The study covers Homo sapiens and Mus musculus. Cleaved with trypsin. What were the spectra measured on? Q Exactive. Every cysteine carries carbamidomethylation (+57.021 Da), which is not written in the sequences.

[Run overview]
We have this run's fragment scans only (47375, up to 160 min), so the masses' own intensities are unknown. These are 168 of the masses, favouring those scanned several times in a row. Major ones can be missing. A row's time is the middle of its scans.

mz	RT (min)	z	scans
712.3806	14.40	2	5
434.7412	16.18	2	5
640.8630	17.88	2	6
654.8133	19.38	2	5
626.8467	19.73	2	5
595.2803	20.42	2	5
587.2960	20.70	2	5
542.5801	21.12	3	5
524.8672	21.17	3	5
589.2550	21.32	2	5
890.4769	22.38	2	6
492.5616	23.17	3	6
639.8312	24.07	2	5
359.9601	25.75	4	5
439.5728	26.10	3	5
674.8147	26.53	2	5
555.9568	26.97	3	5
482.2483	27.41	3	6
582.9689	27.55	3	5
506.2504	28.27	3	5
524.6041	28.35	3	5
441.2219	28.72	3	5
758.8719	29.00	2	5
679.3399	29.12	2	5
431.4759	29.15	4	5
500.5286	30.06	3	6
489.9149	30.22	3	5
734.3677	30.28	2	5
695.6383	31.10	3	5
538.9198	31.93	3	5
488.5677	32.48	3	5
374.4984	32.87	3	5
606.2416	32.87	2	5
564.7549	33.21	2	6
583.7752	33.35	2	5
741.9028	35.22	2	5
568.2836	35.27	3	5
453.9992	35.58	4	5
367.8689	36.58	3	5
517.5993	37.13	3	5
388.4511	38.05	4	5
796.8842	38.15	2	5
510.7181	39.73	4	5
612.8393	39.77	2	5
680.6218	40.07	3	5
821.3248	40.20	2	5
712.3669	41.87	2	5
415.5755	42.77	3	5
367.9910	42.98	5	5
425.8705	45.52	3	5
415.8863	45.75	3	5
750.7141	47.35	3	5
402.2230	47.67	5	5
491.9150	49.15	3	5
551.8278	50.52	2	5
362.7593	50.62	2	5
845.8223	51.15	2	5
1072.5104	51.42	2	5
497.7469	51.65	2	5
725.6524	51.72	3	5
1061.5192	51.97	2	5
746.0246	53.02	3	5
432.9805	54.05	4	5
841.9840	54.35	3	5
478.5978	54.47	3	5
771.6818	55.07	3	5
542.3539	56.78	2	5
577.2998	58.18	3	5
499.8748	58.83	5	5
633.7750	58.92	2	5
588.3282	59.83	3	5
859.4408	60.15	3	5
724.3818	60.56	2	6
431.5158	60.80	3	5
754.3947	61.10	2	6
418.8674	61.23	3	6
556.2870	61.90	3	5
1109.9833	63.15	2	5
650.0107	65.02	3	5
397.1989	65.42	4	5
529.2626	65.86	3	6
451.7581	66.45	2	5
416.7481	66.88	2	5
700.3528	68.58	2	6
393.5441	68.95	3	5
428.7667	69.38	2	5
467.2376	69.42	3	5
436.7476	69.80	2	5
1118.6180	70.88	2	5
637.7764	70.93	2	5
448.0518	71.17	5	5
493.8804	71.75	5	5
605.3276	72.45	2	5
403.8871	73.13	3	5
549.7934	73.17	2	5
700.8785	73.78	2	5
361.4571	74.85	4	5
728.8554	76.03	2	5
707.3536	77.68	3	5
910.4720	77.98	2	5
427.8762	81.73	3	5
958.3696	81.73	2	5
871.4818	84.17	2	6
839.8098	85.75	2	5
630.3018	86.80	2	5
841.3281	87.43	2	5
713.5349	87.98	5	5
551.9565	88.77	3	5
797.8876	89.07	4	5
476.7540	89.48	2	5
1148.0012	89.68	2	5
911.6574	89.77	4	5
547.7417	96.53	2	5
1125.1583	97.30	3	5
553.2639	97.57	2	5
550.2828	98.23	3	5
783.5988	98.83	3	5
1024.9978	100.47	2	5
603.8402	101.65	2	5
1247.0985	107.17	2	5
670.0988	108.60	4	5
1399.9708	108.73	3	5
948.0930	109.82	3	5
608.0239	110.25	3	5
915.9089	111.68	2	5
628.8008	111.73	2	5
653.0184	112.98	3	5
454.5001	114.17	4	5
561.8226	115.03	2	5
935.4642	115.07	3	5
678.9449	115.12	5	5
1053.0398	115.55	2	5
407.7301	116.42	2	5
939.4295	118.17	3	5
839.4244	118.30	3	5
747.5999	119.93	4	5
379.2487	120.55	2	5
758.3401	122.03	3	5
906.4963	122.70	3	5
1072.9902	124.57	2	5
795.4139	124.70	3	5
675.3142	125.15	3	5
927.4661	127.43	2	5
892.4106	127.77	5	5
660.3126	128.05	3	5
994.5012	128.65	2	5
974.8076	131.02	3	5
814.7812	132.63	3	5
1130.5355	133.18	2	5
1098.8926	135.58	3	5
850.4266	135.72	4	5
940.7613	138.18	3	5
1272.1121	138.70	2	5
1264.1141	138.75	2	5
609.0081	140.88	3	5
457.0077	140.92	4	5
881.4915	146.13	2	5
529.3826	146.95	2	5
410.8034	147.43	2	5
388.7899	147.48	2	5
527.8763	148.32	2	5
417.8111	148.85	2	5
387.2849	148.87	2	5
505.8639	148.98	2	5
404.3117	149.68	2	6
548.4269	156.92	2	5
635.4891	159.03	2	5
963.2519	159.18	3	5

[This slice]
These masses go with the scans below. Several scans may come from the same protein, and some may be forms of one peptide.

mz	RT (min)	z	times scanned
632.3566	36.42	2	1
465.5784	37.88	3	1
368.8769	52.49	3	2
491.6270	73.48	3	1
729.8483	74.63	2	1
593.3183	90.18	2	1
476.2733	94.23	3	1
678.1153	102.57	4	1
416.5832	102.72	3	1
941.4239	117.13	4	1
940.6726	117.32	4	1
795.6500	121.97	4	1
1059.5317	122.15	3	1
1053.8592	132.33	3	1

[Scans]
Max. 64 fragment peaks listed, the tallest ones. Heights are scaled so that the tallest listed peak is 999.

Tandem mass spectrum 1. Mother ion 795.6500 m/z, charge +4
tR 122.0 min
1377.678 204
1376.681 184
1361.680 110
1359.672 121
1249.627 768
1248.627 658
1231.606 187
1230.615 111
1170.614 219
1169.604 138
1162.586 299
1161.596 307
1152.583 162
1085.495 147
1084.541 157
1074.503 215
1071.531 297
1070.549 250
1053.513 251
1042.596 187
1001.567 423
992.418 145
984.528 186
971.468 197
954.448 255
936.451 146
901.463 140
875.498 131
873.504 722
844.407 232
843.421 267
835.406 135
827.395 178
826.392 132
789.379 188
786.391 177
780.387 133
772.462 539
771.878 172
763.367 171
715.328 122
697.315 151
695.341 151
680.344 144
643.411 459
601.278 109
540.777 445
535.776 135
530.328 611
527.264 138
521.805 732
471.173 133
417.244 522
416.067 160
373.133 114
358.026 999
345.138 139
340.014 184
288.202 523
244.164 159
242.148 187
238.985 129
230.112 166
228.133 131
Peptide: QTEELNKQVVSSSEQLQSCQTEIIELR picked at isotope +3
Match confidence: 0.98
Peak annotations: 288.202: y2+; 417.244: y3+; 530.328: y4+; 643.411: y5+; 772.462: y6+; 873.504: y7+; 1001.567: y8+; 1161.596: y9+; 1248.627: y10+; 1376.681: y11+; 230.112: b2+; 601.278: b5+; 715.328: b6+; 843.421: b7+; 971.468: b8+; 1070.549: b9+; 535.776: b9++; 1169.604: b10+; 780.387: b14++; 844.407: b15++; 984.528: y8-NH3+; 1230.615: y10-H2O+; 1231.606: y10-NH3+; 1359.672: y11-NH3+; 680.344: y11-NH3++; 471.173: b4-NH3+; 697.315: b6-H2O+; 826.392: b7-NH3+; 954.448: b8-NH3+; 1053.513: b9-NH3+; 527.264: b9-NH3++; 1152.583: b10-NH3+; 771.878: b14-NH3++; 835.406: b15-H2O++; 228.133: internal LN; 242.148: internal QL; 345.138: internal SEQ; 827.395: b7-NH3+ isotope; 1170.614: b10+ isotope; 1249.627: y10+ isotope; 1377.678: y11+ isotope

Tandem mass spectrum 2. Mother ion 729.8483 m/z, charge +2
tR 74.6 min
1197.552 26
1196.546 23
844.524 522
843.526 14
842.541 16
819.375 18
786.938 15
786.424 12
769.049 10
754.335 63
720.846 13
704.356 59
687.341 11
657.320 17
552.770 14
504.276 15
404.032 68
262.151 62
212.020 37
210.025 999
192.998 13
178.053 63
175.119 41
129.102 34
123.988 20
Peptide: ERM[Oxidation]ICLEFTSR picked at isotope +1
Match confidence: 0.70
Source protein: Protein phosphatase Slingshot homolog 2 (SSH2, Q76I76, Homo sapiens), if the peptide is right
Peak annotations: 175.119: y1+; 262.151: y2+; 819.375: b6+; 1196.546: b9+; 720.846: p-NH3++; 1197.552: b9+ isotope

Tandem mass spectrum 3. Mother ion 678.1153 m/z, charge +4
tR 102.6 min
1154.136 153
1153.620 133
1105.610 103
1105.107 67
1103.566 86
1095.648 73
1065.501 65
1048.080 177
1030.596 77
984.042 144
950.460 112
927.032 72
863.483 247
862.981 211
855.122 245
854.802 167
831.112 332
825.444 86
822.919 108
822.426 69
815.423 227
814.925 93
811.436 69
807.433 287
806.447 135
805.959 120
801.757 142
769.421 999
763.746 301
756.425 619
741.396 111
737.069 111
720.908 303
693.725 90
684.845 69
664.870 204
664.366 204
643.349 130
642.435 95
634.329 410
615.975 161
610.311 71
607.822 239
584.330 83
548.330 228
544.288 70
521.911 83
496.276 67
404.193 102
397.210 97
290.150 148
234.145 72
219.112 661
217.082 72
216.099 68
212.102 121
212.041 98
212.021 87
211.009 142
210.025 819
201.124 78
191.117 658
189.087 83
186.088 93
Peptide: FAANPNQNKNVALLSQLYHSPARR
Match confidence: 0.99
Source protein: ELAV-like protein 1 (ELAVL1, Q15717, Homo sapiens)
Peak annotations: 607.822: y10++; 664.366: y11++; 720.908: y12++; 756.425: y13++; 805.959: y14++; 862.981: y15++; 927.032: y16++; 984.042: y17++; 1048.080: y18++; 1105.107: y19++; 737.069: y19+++; 1153.620: y20++; 769.421: y20+++; 807.433: y21+++; 831.112: y22+++; 854.802: y23+++; 219.112: b2+; 290.150: b3+; 404.193: b4+; 191.117: a2+; 186.088: internal AN; 201.124: internal LS; 212.102: internal NP; 216.099: internal SQ; 664.870: y11++ isotope; 863.483: y15++ isotope; 1105.610: y19++ isotope

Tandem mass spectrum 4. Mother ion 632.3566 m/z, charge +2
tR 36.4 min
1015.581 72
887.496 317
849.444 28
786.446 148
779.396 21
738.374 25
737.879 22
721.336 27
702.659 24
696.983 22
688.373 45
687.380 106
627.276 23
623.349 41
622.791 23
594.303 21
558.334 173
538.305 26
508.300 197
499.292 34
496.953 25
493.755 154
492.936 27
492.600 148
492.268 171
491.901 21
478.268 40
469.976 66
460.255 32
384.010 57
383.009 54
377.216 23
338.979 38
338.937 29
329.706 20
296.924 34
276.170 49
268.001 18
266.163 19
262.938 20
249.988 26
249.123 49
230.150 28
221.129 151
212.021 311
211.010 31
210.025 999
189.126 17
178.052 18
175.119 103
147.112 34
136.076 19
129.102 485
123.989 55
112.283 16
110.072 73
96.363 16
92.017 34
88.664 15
Peptide: TFKTVEPTGKR
Match confidence: 0.99
Source protein: RNA-binding protein RO60 (RO60, P10155, Homo sapiens)
Peak annotations: 175.119: y1+; 558.334: y5+; 687.380: y6+; 786.446: y7+; 887.496: y8+; 1015.581: y9+; 508.300: y9++; 249.123: b2+; 377.216: b3+; 478.268: b4+; 499.292: y9-H2O++; 460.255: b4-H2O+; 688.373: b6-H2O+; 221.129: a2+; 623.349: p-H2O++

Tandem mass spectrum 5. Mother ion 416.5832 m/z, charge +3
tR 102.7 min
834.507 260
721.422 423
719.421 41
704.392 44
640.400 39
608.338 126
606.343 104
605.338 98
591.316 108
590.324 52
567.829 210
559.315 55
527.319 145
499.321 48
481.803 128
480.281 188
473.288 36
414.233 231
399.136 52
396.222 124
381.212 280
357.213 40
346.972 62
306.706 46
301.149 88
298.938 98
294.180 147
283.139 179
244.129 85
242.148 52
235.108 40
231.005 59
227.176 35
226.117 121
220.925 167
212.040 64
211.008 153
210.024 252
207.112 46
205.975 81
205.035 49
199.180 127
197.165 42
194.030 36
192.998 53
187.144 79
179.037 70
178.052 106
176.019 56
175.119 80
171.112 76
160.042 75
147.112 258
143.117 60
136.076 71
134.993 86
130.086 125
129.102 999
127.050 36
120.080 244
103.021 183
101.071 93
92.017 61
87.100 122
Peptide: LGDKILQVSFK
Match confidence: 0.99
Source protein: ELAV-like protein 1 (ELAVL1, Q15717, Homo sapiens)
Peak annotations: 147.112: y1+; 294.180: y2+; 381.212: y3+; 480.281: y4+; 608.338: y5+; 721.422: y6+; 834.507: y7+; 481.803: y8++; 567.829: y10++; 171.112: b2+; 414.233: b4+; 527.319: b5+; 640.400: b6+; 129.102: y1-H2O+; 130.086: y1-NH3+; 590.324: y5-H2O+; 591.316: y5-NH3+; 704.392: y6-NH3+; 473.288: y8-NH3++; 559.315: y10-NH3++; 396.222: b4-H2O+; 143.117: a2+; 499.321: a5+; 199.180: internal IL-CO; 207.112: internal SF-CO; 227.176: internal IL; 235.108: internal SF; 242.148: internal LQ; 244.129: internal DK; 301.149: internal GDK; 357.213: internal DKI; 101.071: Q immonium; 120.080: F immonium

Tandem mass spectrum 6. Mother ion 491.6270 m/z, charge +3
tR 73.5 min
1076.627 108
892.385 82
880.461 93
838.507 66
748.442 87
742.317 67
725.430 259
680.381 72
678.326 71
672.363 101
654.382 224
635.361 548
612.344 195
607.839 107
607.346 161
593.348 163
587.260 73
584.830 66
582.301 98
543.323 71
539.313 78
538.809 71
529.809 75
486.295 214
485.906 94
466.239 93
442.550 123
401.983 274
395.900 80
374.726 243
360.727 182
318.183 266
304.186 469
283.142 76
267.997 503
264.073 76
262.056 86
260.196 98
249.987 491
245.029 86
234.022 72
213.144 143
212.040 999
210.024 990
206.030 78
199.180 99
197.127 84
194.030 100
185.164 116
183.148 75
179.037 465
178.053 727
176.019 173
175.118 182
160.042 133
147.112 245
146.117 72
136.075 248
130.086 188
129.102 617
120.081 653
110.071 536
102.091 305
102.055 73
Peptide: LVREHLLTNHLK
Match confidence: 0.99
Source protein: RNA-binding protein RO60 (RO60, P10155, Homo sapiens)
Peak annotations: 147.112: y1+; 260.196: y2+; 612.344: y5+; 725.430: y6+; 838.507: y7+; 635.361: b5+; 318.183: b5++; 748.442: b6+; 374.726: b6++; 1076.627: b9+; 538.809: b9++; 607.346: b10++; 129.102: y1-H2O+; 130.086: y1-NH3+; 529.809: b9-H2O++; 185.164: a2+; 466.239: internal LTNH; 102.055: E immonium; 110.071: H immonium; 539.313: b9++ isotope

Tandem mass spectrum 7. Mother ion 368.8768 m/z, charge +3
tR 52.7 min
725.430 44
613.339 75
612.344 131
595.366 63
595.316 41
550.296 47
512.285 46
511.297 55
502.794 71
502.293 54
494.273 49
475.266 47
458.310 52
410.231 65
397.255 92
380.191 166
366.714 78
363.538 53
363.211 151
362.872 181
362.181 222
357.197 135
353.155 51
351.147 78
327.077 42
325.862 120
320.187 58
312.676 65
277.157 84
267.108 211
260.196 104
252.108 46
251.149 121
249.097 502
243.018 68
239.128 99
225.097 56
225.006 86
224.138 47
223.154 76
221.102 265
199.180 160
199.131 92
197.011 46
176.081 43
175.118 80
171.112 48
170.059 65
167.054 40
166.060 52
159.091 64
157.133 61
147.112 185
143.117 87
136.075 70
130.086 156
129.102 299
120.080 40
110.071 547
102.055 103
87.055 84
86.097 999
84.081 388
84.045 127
Against scan 6, the neutral mass is about 368.25 Da lighter. Shared peaks include that scan's y1+, y2+, y5+ and y6+. Shifted by that mass: that scan's b5+ to 267.108 (b2+ here), b6+ to 380.191 (b3+ here).
Peptide: EHLLTNHLK
Match confidence: 0.99
Source protein: RNA-binding protein RO60 (RO60, P10155, Homo sapiens)
Peak annotations: 147.112: y1+; 260.196: y2+; 397.255: y3+; 199.131: y3++; 511.297: y4+; 612.344: y5+; 725.430: y6+; 325.862: y8+++; 267.108: b2+; 380.191: b3+; 129.102: y1-H2O+; 130.086: y1-NH3+; 494.273: y4-NH3+; 595.316: y5-NH3+; 249.097: b2-H2O+; 362.181: b3-H2O+; 475.266: b4-H2O+; 102.055: a1+; 362.872: p-H2O+++; 223.154: internal HL-CO; 251.149: internal HL; 252.108: internal NH; 353.155: internal TNH; 84.045: E-H2O immonium; 84.081: K-NH3 immonium; 86.097: L/I immonium; 87.055: N immonium; 110.071: H immonium

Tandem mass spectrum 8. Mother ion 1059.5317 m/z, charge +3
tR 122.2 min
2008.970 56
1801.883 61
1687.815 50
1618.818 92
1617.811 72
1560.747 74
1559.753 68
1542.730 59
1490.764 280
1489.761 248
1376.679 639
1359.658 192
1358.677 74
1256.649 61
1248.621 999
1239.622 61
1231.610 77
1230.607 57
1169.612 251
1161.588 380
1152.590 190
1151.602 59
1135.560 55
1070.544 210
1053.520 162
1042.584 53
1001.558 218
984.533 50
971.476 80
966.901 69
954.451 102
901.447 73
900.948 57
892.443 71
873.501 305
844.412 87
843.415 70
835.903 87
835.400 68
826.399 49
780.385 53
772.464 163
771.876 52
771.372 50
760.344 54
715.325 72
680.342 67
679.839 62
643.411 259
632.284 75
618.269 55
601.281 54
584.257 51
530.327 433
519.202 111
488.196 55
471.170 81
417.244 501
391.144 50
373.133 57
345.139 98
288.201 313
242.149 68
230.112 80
Peptide: QTEELNKQVVSSSEQLQSCQTEIIELR
Match confidence: 0.99
Peak annotations: 288.201: y2+; 417.244: y3+; 530.327: y4+; 643.411: y5+; 873.501: y7+; 1001.558: y8+; 1161.588: y9+; 1248.621: y10+; 1376.679: y11+; 1489.761: y12+; 1617.811: y13+; 230.112: b2+; 488.196: b4+; 601.281: b5+; 715.325: b6+; 843.415: b7+; 971.476: b8+; 1070.544: b9+; 1169.612: b10+; 1256.649: b11+; 1559.753: b14+; 780.385: b14++; 1687.815: b15+; 844.412: b15++; 900.948: b16++; 984.533: y8-NH3+; 1230.607: y10-H2O+; 1358.677: y11-H2O+; 1359.658: y11-NH3+; 679.839: y11-H2O++; 471.170: b4-NH3+; 584.257: b5-NH3+; 954.451: b8-NH3+; 1151.602: b10-H2O+; 1152.590: b10-NH3+; 1239.622: b11-NH3+; 1542.730: b14-NH3+; 771.372: b14-H2O++; 835.400: b15-H2O++; 892.443: b16-NH3++; 1053.520: p-H2O+++; 242.149: internal QL; 345.139: internal SEQ; 391.144: internal SSSE; 680.342: y11-H2O++ isotope; 771.876: b14-H2O++ isotope; 835.903: b15-H2O++ isotope; 901.447: b16++ isotope; 1231.610: y10-H2O+ isotope; 1490.764: y12+ isotope; 1560.747: b14+ isotope; 1618.818: y13+ isotope

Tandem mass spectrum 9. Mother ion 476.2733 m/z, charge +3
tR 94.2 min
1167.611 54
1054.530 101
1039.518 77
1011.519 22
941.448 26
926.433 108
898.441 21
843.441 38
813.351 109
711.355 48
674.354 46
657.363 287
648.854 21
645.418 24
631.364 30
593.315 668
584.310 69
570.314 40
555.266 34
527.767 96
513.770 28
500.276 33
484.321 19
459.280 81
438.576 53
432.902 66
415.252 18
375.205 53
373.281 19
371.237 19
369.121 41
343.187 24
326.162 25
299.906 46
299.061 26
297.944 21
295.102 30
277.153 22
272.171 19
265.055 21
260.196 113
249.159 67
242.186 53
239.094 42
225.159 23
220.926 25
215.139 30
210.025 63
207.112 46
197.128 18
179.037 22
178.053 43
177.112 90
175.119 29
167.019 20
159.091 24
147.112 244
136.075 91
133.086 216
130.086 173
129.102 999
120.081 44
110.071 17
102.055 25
Peptide: LKWRPDEEILK
Match confidence: 0.99
Source protein: RNA-binding protein RO60 (RO60, P10155, Homo sapiens)
Peak annotations: 147.112: y1+; 260.196: y2+; 373.281: y3+; 631.364: y5+; 843.441: y7+; 500.276: y8++; 593.315: y9++; 657.363: y10++; 438.576: y10+++; 242.186: b2+; 1054.530: b8+; 527.767: b8++; 1167.611: b9+; 584.310: b9++; 129.102: y1-H2O+; 130.086: y1-NH3+; 648.854: y10-NH3++; 225.159: b2-NH3+; 343.187: internal WR; 555.266: internal WRPD; 102.055: E immonium; 159.091: W immonium

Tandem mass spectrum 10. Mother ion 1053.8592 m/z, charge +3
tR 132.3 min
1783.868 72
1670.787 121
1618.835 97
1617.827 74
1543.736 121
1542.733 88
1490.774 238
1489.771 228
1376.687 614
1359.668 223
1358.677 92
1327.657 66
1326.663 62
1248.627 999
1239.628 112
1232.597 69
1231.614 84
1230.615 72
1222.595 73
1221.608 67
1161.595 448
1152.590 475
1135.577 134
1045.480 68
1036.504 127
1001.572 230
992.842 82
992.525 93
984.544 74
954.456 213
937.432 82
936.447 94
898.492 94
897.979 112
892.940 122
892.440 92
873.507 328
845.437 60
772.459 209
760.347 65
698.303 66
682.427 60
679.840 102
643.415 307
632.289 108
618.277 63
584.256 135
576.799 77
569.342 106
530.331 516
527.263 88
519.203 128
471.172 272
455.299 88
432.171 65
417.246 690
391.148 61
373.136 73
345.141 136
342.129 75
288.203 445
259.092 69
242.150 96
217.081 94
Against scan 8, the neutral mass is about 17.02 Da lighter. Shared peaks include scan 8's y5+, y7+, y8+, y9+, y10+, y11+, y12+ and y13+. Moved by the same mass: that scan's b4+ to 471.172, b5+ to 584.256, b6+ to 698.303, b8+ to 954.456, b10+ to 1152.590.
Peptide: [Gln->pyro-Glu]-QTEELNKQVVSSSEQLQSCQTEIIELR
Match confidence: 0.99
Peak annotations: 288.203: y2+; 417.246: y3+; 530.331: y4+; 643.415: y5+; 772.459: y6+; 873.507: y7+; 1001.572: y8+; 1161.595: y9+; 1248.627: y10+; 1376.687: y11+; 1489.771: y12+; 1617.827: y13+; 342.129: b3+; 471.172: b4+; 584.256: b5+; 698.303: b6+; 954.456: b8+; 527.263: b9++; 1152.590: b10+; 576.799: b10++; 1239.628: b11+; 1326.663: b12+; 1542.733: b14+; 1670.787: b15+; 1783.868: b16+; 892.440: b16++; 984.544: y8-NH3+; 1230.615: y10-H2O+; 1358.677: y11-H2O+; 1359.668: y11-NH3+; 679.840: y11-H2O++; 936.447: b8-H2O+; 937.432: b8-NH3+; 1036.504: b9-NH3+; 1221.608: b11-H2O+; 1222.595: b11-NH3+; 217.081: internal SE; 242.150: internal QL; 259.092: internal EE; 345.141: internal SEQ; 391.148: internal SSSE; 432.171: internal SSEQ; 455.299: internal KQVV; 892.940: b16++ isotope; 1231.614: y10-H2O+ isotope; 1327.657: b12+ isotope; 1490.774: y12+ isotope; 1543.736: b14+ isotope; 1618.835: y13+ isotope

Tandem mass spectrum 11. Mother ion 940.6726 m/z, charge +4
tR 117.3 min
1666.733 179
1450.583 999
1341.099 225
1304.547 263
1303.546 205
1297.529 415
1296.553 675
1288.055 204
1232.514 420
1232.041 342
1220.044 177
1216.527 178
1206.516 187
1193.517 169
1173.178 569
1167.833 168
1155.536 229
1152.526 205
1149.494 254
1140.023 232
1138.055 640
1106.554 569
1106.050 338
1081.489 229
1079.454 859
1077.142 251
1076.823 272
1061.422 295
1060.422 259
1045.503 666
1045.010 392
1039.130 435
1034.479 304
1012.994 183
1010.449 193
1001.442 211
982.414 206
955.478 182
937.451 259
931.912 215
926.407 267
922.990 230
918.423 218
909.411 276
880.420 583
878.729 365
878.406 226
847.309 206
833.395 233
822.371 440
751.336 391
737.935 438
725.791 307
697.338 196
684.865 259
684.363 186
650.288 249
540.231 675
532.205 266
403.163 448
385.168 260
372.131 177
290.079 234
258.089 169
Peptide: LECEINTYRGLLDSEDCKLPCNPCATTNACGK
Match confidence: 0.90
Peak annotations: 650.288: y6+; 751.336: y7+; 822.371: y8+; 982.414: y9+; 1079.454: y10+; 540.231: y10++; 1193.517: y11+; 1450.583: y13+; 725.791: y13++; 926.407: y16++; 1039.130: y27+++; 1076.823: y28+++; 1173.178: y30+++; 403.163: b3+; 532.205: b4+; 1155.536: b19++; 1341.099: b22++; 372.131: internal PCN

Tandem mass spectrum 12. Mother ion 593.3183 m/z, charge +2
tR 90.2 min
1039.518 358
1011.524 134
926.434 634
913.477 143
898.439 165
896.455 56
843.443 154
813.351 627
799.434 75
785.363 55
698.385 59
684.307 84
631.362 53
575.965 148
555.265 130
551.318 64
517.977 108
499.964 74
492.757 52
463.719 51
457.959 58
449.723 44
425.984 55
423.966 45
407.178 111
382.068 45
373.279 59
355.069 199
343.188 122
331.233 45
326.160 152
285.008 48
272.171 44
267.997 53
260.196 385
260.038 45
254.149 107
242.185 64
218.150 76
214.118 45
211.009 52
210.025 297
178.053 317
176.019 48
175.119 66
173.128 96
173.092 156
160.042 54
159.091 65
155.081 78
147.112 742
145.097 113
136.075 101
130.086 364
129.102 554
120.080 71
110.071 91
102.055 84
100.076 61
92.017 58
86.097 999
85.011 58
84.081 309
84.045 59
Compared with scan 9, the neutral mass is about 241.18 Da lighter. The peaks in common include scan 9's y1+, y2+, y3+, y5+ and y7+. Moved by the same mass, divided by the ion's charge: scan 9's b8+ to 813.351 (b6+ here), b8++ to 407.178 (b6++ here), b9+ to 926.434 (b7+ here), b9++ to 463.719 (b7++ here).
Peptide: WRPDEEILK
Match confidence: 0.99
Source protein: RNA-binding protein RO60 (RO60, P10155, Homo sapiens)
Peak annotations: 147.112: y1+; 260.196: y2+; 373.279: y3+; 631.362: y5+; 843.443: y7+; 343.188: b2+; 555.265: b4+; 684.307: b5+; 813.351: b6+; 407.178: b6++; 926.434: b7+; 463.719: b7++; 1039.518: b8+; 129.102: y1-H2O+; 130.086: y1-NH3+; 242.185: y2-H2O+; 326.160: b2-NH3+; 898.439: a7+; 1011.524: a8+; 84.045: E-H2O immonium; 84.081: K-NH3 immonium; 86.097: L/I immonium; 102.055: E immonium; 159.091: W immonium
Further peaks fit a co-eluting peptide: ATVNTFGYIAK, 2+, precursor 592.82. Ions: 173.092: b2+; 218.150: y2+; 331.233: y3+; 551.318: y5+; 698.385: y6+; 799.434: y7+; 913.477: y8+

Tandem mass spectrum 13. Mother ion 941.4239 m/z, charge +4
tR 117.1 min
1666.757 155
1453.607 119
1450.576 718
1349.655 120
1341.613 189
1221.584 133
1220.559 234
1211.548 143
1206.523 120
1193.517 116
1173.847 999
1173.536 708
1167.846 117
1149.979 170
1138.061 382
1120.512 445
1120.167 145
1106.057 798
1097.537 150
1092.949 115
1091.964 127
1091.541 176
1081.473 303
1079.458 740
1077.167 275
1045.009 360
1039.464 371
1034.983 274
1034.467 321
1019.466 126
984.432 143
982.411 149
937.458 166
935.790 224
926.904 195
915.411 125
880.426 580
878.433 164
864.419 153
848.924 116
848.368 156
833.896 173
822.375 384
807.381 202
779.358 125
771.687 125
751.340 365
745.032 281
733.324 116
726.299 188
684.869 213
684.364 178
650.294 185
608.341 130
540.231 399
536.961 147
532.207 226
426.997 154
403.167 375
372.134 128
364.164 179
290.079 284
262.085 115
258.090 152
Peptide: LECEINTYRGLLDSEDCKLPCNPCATTNACGK picked at isotope +3
Match confidence: 0.90
Peak annotations: 364.164: y3+; 650.294: y6+; 751.340: y7+; 822.375: y8+; 982.411: y9+; 1079.458: y10+; 540.231: y10++; 1193.517: y11+; 1450.576: y13+; 1091.964: y19++; 403.167: b3+; 532.207: b4+; 1349.655: b11+; 733.324: y7-H2O+; 372.134: internal PCN

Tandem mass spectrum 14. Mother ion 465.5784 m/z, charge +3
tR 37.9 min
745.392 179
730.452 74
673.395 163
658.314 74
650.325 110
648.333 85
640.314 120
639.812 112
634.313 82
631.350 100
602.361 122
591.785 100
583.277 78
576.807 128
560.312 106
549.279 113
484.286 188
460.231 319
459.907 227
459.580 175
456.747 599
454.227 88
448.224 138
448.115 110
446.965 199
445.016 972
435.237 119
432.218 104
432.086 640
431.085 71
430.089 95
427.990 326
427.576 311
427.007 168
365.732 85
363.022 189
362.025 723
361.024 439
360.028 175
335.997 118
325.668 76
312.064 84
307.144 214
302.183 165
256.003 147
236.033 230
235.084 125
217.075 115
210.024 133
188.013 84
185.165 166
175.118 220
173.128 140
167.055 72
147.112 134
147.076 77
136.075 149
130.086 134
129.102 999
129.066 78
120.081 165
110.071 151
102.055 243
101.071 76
Peptide: VIRDFNTNKCK
Match confidence: 0.99
Source protein: ELAV-like protein 1 (ELAVL1, Q15717, Homo sapiens) (or a close relative)
Peak annotations: 147.112: y1+; 307.144: y2+; 435.237: y3+; 549.279: y4+; 650.325: y5+; 325.668: y5++; 591.785: y9++; 648.333: y10++; 484.286: b4+; 631.350: b5+; 745.392: b6+; 129.102: y1-H2O+; 130.086: y1-NH3+; 583.277: y9-NH3++; 639.812: y10-NH3++; 185.165: a2+; 120.081: F immonium; 640.314: y10-NH3++ isotope

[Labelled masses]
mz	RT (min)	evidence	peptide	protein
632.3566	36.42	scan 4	TFKTVEPTGKR	RO60
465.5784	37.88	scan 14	VIRDFNTNKCK	ELAVL1 (or a close relative)
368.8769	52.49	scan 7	EHLLTNHLK	RO60
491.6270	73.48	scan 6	LVREHLLTNHLK	RO60
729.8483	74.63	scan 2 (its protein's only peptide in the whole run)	ERM[Oxidation]ICLEFTSR picked at isotope +1 (uncertain)	SSH2, if the peptide is right (rests on one peptide)
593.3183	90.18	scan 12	WRPDEEILK	RO60
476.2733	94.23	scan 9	LKWRPDEEILK	RO60
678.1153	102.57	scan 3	FAANPNQNKNVALLSQLYHSPARR	ELAVL1
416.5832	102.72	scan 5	LGDKILQVSFK	ELAVL1
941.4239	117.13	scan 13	LECEINTYRGLLDSEDCKLPCNPCATTNACGK picked at isotope +3	-
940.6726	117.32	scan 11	LECEINTYRGLLDSEDCKLPCNPCATTNACGK	-
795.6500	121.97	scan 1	QTEELNKQVVSSSEQLQSCQTEIIELR picked at isotope +3	-
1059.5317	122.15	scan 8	QTEELNKQVVSSSEQLQSCQTEIIELR	-
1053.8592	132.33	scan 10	[Gln->pyro-Glu]-QTEELNKQVVSSSEQLQSCQTEIIELR	-

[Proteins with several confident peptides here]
- Scans 3, 5 and 14: 3 peptides of ELAV-like protein 1 (ELAVL1, Q15717, Homo sapiens). These scans cover residues 183-206, 275-285 and 310-320 of its 326 residues. 1 of the peptides could also come from a close relative.
- Scans 4, 6, 7, 9 and 12: 5 peptides of RNA-binding protein RO60 (RO60, P10155, Homo sapiens). These scans cover residues 253-264, 341-351 and 360-370 of its 538 residues.